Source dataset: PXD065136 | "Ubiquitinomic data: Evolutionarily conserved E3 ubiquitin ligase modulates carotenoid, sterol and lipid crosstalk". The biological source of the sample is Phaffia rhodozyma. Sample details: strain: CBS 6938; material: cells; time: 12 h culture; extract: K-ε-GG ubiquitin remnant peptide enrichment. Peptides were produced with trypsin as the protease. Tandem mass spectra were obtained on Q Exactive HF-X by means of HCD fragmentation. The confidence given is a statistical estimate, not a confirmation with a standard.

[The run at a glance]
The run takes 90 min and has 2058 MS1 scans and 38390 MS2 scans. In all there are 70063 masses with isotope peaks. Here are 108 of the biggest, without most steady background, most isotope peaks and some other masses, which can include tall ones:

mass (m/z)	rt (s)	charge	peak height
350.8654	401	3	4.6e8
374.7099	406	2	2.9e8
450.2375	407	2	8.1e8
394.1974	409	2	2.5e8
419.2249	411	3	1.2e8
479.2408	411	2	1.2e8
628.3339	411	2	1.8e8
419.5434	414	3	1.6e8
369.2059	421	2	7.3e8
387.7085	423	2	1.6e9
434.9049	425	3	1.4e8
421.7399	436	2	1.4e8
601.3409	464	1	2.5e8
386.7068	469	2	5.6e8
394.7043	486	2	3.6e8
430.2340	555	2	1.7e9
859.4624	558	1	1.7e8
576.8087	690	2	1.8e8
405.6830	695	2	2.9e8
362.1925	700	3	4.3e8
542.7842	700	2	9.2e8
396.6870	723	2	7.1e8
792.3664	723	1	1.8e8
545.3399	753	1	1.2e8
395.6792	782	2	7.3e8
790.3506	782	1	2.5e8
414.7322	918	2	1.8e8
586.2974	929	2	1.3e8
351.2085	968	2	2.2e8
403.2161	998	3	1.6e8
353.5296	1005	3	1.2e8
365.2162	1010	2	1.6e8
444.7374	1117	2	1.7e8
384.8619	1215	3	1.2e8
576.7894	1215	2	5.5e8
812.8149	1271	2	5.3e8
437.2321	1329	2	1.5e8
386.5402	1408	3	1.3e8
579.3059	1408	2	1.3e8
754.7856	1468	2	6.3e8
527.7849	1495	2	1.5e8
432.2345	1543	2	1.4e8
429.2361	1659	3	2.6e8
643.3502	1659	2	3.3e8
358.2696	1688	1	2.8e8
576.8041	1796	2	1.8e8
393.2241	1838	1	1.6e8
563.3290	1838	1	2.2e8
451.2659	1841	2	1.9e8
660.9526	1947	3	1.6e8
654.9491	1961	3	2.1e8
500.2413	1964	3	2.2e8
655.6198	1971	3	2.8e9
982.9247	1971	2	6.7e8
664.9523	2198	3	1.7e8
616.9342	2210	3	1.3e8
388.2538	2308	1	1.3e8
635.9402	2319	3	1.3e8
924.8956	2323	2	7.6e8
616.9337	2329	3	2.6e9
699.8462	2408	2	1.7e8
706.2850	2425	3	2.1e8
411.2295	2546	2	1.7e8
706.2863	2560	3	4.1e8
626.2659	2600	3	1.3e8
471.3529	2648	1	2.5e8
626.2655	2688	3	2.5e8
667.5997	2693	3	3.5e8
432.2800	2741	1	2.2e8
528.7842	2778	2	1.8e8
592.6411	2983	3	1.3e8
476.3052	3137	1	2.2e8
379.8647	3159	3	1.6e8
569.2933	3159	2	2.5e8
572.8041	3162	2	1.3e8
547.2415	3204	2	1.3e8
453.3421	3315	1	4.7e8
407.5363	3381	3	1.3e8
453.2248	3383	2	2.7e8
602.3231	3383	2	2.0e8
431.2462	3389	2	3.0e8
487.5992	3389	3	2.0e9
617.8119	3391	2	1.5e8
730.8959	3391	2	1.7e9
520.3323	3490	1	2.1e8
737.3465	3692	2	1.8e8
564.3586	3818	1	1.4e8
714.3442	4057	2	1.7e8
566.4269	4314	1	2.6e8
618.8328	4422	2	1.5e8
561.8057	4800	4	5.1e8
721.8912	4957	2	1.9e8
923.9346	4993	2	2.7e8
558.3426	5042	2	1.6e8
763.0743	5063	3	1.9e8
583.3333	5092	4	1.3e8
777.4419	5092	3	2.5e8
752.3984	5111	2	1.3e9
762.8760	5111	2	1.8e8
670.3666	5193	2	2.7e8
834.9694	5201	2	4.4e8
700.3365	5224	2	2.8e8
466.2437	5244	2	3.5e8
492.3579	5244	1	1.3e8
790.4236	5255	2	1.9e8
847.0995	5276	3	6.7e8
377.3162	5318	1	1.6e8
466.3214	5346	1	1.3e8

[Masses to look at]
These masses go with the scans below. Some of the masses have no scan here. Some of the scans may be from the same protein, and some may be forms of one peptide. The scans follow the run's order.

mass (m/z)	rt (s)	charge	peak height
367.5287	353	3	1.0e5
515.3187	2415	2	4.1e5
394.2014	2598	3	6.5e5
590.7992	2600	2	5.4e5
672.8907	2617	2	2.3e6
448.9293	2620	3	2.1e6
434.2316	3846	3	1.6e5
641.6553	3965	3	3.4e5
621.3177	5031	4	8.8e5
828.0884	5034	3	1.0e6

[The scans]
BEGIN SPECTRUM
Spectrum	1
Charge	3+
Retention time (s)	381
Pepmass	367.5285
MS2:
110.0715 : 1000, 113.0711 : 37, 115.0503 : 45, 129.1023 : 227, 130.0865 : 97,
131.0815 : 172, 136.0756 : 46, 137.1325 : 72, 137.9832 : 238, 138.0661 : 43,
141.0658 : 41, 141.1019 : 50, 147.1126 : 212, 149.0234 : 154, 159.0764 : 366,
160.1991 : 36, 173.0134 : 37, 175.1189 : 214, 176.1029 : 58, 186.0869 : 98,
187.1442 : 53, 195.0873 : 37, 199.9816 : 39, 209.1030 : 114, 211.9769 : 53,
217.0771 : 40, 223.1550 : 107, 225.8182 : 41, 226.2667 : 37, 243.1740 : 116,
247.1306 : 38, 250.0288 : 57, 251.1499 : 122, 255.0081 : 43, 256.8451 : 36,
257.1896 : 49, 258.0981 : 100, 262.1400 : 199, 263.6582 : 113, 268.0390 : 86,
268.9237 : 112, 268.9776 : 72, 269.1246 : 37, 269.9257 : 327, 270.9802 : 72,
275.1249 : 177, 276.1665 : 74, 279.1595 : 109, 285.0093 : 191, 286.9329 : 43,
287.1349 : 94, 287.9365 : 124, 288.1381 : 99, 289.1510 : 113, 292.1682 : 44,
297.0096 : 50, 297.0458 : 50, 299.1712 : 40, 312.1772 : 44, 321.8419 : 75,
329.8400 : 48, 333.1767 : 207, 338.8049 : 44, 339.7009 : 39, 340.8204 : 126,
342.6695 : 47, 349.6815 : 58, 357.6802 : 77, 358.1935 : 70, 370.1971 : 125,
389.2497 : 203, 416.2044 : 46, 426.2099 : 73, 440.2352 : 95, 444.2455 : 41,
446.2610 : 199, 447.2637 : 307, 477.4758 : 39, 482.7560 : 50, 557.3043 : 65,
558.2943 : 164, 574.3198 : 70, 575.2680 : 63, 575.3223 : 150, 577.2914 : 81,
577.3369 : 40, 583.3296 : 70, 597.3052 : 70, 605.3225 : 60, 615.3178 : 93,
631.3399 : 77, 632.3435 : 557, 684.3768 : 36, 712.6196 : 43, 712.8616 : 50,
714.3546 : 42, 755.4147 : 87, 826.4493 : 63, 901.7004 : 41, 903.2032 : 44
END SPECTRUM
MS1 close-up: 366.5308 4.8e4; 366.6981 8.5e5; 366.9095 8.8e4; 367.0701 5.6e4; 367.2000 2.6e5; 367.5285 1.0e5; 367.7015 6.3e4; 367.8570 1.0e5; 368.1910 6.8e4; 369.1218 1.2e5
Peptide call: HHAATGHLTR
Match confidence: confident, 99%
From: Delta 12 fatty acid desaturase (A0A0F7STI1, Phaffia rhodozyma)
Annotation:
110.0715 imm(H)
138.0661 b_2^2+
175.1189 y_1
209.1030 b_4^2+
247.1306 a_2
263.6582 y_4^2+
275.1249 b_2
276.1665 y_2
288.1381 b_6^2+
292.1682 y_5^2+
321.8419 y_9^3+
389.2497 y_3
575.2680 b_6
583.3296 y_5
684.3768 y_6
755.4147 y_7
826.4493 y_8

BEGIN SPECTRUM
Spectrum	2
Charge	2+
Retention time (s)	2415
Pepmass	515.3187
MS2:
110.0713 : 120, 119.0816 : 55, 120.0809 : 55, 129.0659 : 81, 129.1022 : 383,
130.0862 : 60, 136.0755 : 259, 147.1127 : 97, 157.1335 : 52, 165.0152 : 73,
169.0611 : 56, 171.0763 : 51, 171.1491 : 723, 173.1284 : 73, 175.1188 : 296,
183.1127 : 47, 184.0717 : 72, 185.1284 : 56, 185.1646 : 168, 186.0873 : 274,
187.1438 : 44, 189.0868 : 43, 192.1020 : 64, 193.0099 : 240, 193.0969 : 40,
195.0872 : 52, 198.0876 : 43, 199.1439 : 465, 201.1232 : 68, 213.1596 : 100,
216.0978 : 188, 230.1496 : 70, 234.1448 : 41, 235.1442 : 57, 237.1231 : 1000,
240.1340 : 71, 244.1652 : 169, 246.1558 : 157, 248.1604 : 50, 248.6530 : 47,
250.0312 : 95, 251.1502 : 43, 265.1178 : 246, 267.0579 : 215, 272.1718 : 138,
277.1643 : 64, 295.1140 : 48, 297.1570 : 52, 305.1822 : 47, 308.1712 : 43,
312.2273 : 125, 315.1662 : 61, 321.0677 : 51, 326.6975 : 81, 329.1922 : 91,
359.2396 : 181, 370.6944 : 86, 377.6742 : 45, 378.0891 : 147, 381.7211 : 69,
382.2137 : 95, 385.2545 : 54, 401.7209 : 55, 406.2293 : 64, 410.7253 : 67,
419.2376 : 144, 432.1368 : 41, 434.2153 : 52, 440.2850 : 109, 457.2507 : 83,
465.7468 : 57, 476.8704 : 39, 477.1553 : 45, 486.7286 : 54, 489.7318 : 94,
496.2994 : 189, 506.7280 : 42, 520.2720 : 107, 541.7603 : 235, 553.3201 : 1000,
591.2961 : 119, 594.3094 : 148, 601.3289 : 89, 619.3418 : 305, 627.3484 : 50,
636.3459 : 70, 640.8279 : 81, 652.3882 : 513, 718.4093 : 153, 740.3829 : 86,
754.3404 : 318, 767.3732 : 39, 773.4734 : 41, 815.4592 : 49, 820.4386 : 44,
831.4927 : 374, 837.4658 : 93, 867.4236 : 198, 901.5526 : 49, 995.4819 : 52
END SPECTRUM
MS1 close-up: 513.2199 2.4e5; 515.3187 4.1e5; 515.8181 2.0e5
Peptide call: VVLVVNTASK
Match confidence: confident, 99%
From: Glutathione peroxidase (A0A0F7SFK9, Phaffia rhodozyma)
Annotation:
129.1022 y_1-H2O
130.0862 y_1-NH3
147.1127 y_1
171.1491 a_2
199.1439 b_2
234.1448 y_2
305.1822 y_3
312.2273 b_3
406.2293 y_4
520.2720 y_5
601.3289 y_6-H2O
619.3418 y_6
718.4093 y_7
831.4927 y_8

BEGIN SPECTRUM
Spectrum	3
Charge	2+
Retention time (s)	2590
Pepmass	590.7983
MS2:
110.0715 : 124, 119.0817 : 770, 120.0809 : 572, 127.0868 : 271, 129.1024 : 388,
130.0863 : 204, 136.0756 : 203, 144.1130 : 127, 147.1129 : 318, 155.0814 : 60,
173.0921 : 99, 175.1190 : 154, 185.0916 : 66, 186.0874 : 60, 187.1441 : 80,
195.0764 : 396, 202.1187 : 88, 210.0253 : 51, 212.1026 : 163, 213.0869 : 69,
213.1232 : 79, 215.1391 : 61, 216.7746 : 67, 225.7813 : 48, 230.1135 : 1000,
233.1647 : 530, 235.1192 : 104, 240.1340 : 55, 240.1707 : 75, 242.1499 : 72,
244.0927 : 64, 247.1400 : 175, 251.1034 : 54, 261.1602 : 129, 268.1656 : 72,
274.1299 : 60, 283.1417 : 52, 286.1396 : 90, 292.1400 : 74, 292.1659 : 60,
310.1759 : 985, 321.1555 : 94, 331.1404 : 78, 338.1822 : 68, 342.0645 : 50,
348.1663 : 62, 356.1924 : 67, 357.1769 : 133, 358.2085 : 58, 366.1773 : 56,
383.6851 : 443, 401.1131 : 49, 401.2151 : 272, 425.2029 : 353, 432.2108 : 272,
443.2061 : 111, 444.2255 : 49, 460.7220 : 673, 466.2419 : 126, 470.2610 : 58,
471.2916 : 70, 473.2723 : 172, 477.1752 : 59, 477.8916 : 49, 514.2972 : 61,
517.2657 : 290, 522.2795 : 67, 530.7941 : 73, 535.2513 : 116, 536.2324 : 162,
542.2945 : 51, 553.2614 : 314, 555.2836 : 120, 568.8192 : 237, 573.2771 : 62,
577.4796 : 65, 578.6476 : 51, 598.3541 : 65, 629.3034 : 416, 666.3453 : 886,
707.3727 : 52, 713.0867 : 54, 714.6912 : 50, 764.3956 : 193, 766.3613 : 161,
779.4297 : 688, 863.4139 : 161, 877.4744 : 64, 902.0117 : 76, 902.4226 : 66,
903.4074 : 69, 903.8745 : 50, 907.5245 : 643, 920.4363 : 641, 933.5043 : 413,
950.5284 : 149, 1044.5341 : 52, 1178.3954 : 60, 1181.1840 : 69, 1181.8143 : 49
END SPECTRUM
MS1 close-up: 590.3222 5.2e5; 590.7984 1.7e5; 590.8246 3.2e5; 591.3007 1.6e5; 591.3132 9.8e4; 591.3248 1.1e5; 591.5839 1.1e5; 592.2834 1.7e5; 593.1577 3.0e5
Peptide call: FLGPHYQYR
Match confidence: confident, 99%
From: Delta 12 fatty acid desaturase (A0A0F7STI1, Phaffia rhodozyma)
Annotation:
110.0715 imm(H)
120.0809 imm(F)
136.0756 imm(Y)
175.1190 y_1
233.1647 a_2
261.1602 b_2
268.1656 internal-LGP
292.1400 internal-GPH
321.1555 y_2-NH3
338.1822 y_2
383.6851 y_5^2+
432.2108 y_6^2+
460.7220 y_7^2+
466.2419 y_3
517.2657 y_8^2+
629.3034 y_4
766.3613 y_5
863.4139 y_6
903.4074 y_7-NH3
920.4363 y_7

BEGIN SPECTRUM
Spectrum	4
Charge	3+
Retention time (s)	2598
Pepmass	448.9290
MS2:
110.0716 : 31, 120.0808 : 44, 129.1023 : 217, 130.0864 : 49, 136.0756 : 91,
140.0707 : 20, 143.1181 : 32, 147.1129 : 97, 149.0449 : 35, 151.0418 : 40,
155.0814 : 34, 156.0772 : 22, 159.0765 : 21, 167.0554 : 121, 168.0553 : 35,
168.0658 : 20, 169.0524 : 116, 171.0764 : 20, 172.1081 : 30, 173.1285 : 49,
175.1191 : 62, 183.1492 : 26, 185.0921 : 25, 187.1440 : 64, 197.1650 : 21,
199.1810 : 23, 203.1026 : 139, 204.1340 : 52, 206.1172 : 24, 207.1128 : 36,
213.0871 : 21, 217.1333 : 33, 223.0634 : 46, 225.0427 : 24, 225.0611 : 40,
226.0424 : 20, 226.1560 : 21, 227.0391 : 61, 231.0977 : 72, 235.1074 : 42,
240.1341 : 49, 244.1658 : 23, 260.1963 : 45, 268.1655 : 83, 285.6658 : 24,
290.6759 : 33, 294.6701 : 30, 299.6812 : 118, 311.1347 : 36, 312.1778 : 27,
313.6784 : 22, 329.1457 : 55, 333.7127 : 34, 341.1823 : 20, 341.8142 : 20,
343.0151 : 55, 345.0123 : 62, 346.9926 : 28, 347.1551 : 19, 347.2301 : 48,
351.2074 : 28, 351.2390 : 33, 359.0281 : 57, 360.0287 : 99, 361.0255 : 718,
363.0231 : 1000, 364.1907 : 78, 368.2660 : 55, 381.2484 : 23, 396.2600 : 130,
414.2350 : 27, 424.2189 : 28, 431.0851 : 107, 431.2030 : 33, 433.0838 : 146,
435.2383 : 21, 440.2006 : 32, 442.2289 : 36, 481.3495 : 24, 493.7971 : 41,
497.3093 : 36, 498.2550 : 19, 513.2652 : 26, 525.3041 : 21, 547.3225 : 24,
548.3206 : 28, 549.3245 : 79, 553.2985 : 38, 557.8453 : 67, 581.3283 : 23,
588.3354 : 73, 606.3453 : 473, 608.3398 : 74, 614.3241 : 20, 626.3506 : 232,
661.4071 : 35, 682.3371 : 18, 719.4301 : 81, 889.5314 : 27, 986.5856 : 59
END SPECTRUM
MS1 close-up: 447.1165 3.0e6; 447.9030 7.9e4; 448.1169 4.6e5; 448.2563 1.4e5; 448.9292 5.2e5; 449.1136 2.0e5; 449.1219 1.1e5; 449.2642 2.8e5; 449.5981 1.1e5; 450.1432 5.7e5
Peptide call: TEKPGLLGTTSIK
Match confidence: confident, 99%
From: Glutathione peroxidase (A0A0F7SFK9, Phaffia rhodozyma)
Annotation:
129.1023 y_1-H2O
130.0864 y_1-NH3
147.1129 y_1
203.1026 a_2
213.0871 b_2-H2O
231.0977 b_2
260.1963 y_2
268.1655 internal-PGL
294.6701 y_6-H2O^2+
313.6784 b_6^2+
341.1823 b_3-H2O
347.1551 internal-GTTS
347.2301 y_3
381.2484 internal-PGLL
396.2600 internal-KPGL
493.7971 y_10^2+
513.2652 b_5
549.3245 y_5
557.8453 y_11^2+
588.3354 y_6-H2O
606.3453 y_6
608.3398 b_6-H2O
626.3506 b_6
719.4301 y_7
889.5314 y_9
986.5856 y_10

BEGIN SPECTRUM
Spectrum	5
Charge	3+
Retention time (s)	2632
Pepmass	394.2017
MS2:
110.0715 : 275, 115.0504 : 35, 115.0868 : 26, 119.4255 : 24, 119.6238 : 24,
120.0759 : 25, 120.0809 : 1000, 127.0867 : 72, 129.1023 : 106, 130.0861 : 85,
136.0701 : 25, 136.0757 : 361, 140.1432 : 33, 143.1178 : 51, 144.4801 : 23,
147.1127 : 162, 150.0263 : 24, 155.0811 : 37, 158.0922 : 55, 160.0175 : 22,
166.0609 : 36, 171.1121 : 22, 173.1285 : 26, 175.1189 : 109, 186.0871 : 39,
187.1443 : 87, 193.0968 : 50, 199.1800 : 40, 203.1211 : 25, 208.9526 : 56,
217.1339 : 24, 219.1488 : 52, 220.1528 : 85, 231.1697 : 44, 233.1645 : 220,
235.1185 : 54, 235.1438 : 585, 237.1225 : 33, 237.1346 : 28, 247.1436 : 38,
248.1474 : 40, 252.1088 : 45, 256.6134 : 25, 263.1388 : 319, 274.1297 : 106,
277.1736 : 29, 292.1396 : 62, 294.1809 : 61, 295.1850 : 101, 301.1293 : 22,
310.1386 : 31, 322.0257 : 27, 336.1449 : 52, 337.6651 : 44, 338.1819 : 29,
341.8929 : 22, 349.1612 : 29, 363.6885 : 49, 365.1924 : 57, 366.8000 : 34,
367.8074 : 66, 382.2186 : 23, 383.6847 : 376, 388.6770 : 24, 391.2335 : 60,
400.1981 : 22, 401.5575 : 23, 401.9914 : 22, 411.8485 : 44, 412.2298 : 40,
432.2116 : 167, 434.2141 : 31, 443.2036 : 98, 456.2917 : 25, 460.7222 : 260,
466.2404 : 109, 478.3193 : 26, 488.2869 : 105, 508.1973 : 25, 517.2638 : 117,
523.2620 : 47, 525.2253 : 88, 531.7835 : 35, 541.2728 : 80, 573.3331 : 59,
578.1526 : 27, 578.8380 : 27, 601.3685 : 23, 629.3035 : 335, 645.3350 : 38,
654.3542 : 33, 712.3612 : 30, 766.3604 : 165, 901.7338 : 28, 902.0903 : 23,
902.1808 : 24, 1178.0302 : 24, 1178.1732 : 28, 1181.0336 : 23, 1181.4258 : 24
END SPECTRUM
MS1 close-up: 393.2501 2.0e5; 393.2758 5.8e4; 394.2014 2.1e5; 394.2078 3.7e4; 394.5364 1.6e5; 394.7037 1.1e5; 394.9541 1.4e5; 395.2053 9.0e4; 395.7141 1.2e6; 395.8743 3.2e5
Same neutral mass as scan 3, at another charge. Recurring here: that scan's y_2, y_3, y_4, y_5, y_5^2+, y_6^2+, y_7^2+ and y_8^2+.
Peptide call: FLGPHYQYR
Match confidence: confident, 99%
From: Delta 12 fatty acid desaturase (A0A0F7STI1, Phaffia rhodozyma)
Annotation:
110.0715 imm(H)
120.0809 imm(F)
127.0867 internal-GP-CO
136.0757 imm(Y)
143.1178 internal-LG-CO
155.0811 internal-GP
158.0922 y_1-NH3
171.1121 internal-LG
175.1189 y_1
233.1645 a_2
235.1185 internal-PH
292.1396 internal-GPH
301.1293 internal-HY
338.1819 y_2
383.6847 y_5^2+
432.2116 y_6^2+
460.7222 y_7^2+
466.2404 y_3
517.2638 y_8^2+
629.3035 y_4
766.3604 y_5

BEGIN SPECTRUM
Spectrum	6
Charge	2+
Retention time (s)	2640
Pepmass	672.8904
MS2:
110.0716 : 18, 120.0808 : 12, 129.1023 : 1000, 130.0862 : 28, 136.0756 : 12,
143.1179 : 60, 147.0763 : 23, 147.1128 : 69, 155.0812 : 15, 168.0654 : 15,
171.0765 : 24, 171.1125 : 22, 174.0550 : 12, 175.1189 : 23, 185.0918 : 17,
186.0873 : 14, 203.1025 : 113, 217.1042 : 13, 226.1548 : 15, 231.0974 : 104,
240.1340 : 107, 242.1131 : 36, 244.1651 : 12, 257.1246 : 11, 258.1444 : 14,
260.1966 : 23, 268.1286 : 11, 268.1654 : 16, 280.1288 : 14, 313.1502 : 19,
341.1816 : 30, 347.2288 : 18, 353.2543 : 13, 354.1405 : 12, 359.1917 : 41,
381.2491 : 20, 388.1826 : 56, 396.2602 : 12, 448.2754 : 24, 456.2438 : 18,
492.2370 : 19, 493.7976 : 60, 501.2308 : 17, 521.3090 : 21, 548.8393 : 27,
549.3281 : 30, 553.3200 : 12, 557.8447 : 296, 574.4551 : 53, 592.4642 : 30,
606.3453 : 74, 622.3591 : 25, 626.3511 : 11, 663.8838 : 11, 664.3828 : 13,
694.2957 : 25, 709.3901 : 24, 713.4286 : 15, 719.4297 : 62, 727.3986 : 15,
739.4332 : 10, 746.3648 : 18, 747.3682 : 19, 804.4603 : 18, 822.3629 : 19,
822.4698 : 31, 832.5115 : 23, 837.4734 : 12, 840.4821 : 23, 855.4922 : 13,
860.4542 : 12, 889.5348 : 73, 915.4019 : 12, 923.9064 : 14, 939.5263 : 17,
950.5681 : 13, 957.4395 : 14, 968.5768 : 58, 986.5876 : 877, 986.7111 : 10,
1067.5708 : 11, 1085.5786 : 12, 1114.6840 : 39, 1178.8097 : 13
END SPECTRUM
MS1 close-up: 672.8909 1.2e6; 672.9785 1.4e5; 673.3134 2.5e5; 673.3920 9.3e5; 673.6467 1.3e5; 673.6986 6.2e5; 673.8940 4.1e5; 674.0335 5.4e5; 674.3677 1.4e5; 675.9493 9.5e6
Same neutral mass as scan 4, at another charge. The peaks in common include scan 4's y_3, y_5, y_6, y_7, y_9, y_10, y_10^2+ and y_11^2+.
Peptide call: TEKPGLLGTTSIK
Match confidence: confident, 99%
From: Glutathione peroxidase (A0A0F7SFK9, Phaffia rhodozyma)
Annotation:
129.1023 y_1-H2O
130.0862 y_1-NH3
143.1179 internal-GL-CO
147.1128 y_1
155.0812 internal-PG
171.1125 internal-GL
203.1025 a_2
226.1548 internal-KP
231.0974 b_2
240.1340 internal-EK-H2O
258.1444 internal-EK
260.1966 y_2
268.1654 internal-PGL
341.1816 b_3-H2O
347.2288 y_3
359.1917 b_3
381.2491 internal-PGLL
396.2602 internal-KPGL
448.2754 y_4
456.2438 b_4
493.7976 y_10^2+
548.8393 y_11-H2O^2+
549.3281 y_5
557.8447 y_11^2+
606.3453 y_6
626.3511 b_6
663.8838 precursor-H2O^2+
664.3828 precursor-NH3^2+
719.4297 y_7
739.4332 b_7
832.5115 y_8
889.5348 y_9
968.5768 y_10-H2O
986.5876 y_10
1067.5708 b_11-H2O
1085.5786 b_11
1114.6840 y_11

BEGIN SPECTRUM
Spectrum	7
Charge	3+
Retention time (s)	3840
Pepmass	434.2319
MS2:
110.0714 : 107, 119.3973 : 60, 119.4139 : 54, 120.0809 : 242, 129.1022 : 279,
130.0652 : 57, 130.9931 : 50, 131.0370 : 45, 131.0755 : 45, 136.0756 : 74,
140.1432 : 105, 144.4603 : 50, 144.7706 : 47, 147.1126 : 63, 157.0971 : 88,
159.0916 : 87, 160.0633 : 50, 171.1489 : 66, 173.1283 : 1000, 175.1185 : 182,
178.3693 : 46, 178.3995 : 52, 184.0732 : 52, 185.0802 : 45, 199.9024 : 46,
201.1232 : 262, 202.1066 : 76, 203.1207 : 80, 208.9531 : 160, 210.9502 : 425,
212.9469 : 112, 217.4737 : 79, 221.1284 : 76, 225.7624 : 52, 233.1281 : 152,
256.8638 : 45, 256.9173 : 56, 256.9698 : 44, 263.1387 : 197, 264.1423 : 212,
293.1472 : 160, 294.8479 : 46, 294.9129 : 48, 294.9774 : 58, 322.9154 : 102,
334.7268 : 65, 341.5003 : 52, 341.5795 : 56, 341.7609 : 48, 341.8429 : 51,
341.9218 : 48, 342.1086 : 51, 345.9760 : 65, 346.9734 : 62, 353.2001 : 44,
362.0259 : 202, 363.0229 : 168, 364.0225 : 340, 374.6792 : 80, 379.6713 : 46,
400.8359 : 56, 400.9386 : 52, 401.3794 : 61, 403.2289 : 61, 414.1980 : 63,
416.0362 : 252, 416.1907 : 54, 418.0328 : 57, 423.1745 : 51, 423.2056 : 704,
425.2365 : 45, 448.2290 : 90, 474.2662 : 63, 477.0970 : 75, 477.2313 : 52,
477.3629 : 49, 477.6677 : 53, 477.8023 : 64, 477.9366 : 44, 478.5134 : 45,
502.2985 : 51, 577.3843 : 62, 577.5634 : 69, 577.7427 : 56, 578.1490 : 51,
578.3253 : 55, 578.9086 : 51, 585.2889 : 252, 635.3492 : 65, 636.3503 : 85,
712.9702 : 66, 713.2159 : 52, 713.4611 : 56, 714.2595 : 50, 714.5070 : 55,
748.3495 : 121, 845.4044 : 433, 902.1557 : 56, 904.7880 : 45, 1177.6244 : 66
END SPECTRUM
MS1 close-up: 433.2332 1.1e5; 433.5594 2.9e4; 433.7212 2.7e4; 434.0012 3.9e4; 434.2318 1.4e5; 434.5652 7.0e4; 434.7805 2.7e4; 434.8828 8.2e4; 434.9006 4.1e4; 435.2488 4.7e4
Peptide call: SLVGVPYHSWR
Match confidence: confident, 99%
From: Delta 12 fatty acid desaturase (A0A0F7STI1, Phaffia rhodozyma)
Annotation:
110.0714 imm(H)
136.0756 imm(Y)
159.0916 imm(W)
173.1283 a_2
175.1185 y_1
201.1232 b_2
293.1472 y_4^2+
374.6792 y_5^2+
414.1980 y_6-H2O^2+
423.2056 y_6^2+
448.2290 y_3
585.2889 y_4
748.3495 y_5
845.4044 y_6

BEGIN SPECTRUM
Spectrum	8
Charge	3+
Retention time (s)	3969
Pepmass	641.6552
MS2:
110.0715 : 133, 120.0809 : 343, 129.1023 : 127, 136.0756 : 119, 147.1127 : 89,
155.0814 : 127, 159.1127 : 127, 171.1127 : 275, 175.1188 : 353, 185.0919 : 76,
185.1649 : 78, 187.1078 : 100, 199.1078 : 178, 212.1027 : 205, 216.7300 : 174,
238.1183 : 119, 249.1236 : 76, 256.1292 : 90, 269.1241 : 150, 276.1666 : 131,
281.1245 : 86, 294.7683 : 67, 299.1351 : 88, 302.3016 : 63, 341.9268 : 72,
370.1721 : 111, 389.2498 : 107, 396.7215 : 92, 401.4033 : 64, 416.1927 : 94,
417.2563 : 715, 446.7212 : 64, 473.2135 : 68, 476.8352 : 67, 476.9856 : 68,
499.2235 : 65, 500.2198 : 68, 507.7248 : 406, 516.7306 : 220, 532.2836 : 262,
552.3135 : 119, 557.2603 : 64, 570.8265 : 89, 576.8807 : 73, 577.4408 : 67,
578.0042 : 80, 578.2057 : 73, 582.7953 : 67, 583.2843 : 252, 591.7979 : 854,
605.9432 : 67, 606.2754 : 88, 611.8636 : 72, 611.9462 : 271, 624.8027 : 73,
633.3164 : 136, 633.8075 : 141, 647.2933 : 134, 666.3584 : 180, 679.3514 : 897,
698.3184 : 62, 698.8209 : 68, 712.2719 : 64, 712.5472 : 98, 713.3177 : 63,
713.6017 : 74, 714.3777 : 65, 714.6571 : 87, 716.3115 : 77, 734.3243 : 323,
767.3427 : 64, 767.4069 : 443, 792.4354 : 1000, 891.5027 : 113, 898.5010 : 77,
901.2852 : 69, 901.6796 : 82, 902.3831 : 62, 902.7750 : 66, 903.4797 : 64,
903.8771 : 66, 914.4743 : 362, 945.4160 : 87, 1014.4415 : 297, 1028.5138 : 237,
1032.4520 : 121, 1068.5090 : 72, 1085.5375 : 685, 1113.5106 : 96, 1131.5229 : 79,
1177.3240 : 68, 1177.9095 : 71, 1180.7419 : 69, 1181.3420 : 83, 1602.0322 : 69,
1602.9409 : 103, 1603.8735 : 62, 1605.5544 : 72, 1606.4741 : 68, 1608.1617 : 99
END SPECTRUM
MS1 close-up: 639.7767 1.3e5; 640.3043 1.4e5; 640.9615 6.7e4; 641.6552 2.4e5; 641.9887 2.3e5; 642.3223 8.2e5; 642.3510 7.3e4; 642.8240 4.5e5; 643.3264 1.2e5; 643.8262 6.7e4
Peptide call: FTNHFSPNSVIFDK[GG]R
Match confidence: confident, 99%
From: Delta 12 fatty acid desaturase (A0A0F7STI1, Phaffia rhodozyma)
Annotation:
110.0715 imm(H)
120.0809 imm(F)
175.1188 y_1
249.1236 b_2
281.1245 internal-SPN-H2O
299.1351 internal-SPN
396.7215 y_5^2+
416.1927 b_7^2+
417.2563 y_2
473.2135 b_8^2+
500.2198 b_4
507.7248 b_9-H2O^2+
516.7306 b_9^2+
532.2836 y_3
557.2603 b_10-H2O^2+
647.2933 b_5
679.3514 y_4
716.3115 b_6-H2O
734.3243 b_6
792.4354 y_5
891.5027 y_6
945.4160 b_8
1014.4415 b_9-H2O
1032.4520 b_9
1113.5106 b_10-H2O
1131.5229 b_10

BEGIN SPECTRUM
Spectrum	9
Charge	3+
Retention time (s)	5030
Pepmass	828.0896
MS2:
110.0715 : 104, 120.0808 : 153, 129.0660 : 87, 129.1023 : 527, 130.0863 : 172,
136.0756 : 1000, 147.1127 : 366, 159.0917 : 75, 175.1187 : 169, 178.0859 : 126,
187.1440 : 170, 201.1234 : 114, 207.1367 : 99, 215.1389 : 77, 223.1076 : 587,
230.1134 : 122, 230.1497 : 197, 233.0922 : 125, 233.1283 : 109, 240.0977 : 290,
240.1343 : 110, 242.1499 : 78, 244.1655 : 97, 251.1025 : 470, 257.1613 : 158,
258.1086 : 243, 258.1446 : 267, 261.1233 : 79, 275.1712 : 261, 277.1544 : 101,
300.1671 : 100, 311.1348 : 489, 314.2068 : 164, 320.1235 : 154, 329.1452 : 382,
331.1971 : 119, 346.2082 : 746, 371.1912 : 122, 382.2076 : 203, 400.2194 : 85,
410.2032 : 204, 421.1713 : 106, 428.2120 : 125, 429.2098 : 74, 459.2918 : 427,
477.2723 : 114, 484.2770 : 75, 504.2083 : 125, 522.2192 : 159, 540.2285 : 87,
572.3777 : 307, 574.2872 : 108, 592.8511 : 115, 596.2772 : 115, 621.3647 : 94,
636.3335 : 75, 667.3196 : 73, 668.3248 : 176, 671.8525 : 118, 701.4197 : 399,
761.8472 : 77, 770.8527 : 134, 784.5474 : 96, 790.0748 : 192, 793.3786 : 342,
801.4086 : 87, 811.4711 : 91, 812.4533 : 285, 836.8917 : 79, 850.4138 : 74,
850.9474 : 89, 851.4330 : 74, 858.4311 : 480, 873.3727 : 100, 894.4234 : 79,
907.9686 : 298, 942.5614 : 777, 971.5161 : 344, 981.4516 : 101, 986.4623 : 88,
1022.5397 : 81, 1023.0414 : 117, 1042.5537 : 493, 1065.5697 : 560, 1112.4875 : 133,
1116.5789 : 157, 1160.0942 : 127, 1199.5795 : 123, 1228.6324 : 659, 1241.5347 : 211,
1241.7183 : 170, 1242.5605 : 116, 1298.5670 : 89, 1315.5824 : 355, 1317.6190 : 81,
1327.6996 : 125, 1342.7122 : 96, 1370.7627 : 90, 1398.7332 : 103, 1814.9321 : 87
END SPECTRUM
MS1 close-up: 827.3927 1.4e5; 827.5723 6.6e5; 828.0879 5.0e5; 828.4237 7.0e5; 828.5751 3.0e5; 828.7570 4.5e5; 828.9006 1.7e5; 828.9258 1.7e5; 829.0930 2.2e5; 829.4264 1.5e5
Peptide call: YSSTTKPESMEGK[GG]IQELLAQK
Match confidence: confident, 99%
From: Glutathione peroxidase (A0A0F7SFK9, Phaffia rhodozyma)
Annotation:
129.1023 y_1-H2O
130.0863 y_1-NH3
136.0756 imm(Y)
147.1127 y_1
223.1076 a_2
230.1134 internal-QE-CO
230.1497 y_4^2+
233.0922 b_2-H2O
240.0977 internal-QE-H2O
242.1499 internal-IQ
251.1025 b_2
257.1613 y_2-H2O
258.1086 internal-QE
258.1446 y_2-NH3
275.1712 y_2
300.1671 internal-GK[GG]
320.1235 b_3-H2O
331.1971 internal-TTK
346.2082 y_3
371.1912 internal-IQE
421.1713 b_4-H2O
429.2098 internal-EGK[GG]
459.2918 y_4
484.2770 internal-IQEL
522.2192 b_5-H2O
540.2285 b_5
572.3777 y_5
592.8511 y_9^2+
621.3647 y_10^2+
668.3248 b_6
701.4197 y_6
761.8472 b_13-H2O^2+
770.8527 b_13^2+
811.4711 y_7-H2O
812.4533 y_7-NH3
894.4234 b_8
907.9686 y_15^2+
942.5614 y_8
981.4516 b_9
1022.5397 y_17^2+
1023.0414 y_17^2+ isotope
1112.4875 b_10
1116.5789 y_19^2+
1160.0942 y_20^2+
1241.5347 b_11
1241.7183 y_10
1298.5670 b_12
1370.7627 y_11
1814.9321 y_15

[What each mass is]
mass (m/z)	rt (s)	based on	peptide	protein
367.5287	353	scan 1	HHAATGHLTR	Delta 12 fatty acid desaturase (A0A0F7STI1)
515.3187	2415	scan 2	VVLVVNTASK	Glutathione peroxidase (A0A0F7SFK9)
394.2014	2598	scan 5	FLGPHYQYR	Delta 12 fatty acid desaturase (A0A0F7STI1)
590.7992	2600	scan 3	FLGPHYQYR	Delta 12 fatty acid desaturase (A0A0F7STI1)
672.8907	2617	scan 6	TEKPGLLGTTSIK	Glutathione peroxidase (A0A0F7SFK9)
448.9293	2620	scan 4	TEKPGLLGTTSIK	Glutathione peroxidase (A0A0F7SFK9)
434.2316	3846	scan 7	SLVGVPYHSWR	Delta 12 fatty acid desaturase (A0A0F7STI1)
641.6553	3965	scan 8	FTNHFSPNSVIFDK[GG]R	Delta 12 fatty acid desaturase (A0A0F7STI1)
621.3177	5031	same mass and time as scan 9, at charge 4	YSSTTKPESMEGK[GG]IQELLAQK	Glutathione peroxidase (A0A0F7SFK9)
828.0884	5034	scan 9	YSSTTKPESMEGK[GG]IQELLAQK	Glutathione peroxidase (A0A0F7SFK9)

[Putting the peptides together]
- Scans 1, 3, 5, 7 and 8: 4 peptides of Delta 12 fatty acid desaturase (A0A0F7STI1, Phaffia rhodozyma). These scans cover residues 142-152, 158-167, 244-258 and 379-387 of its 446 residues.
- Scans 2, 4, 6 and 9: 3 peptides of Glutathione peroxidase (A0A0F7SFK9, Phaffia rhodozyma). These scans cover residues 30-39, 116-128 and 146-166 of its 166 residues.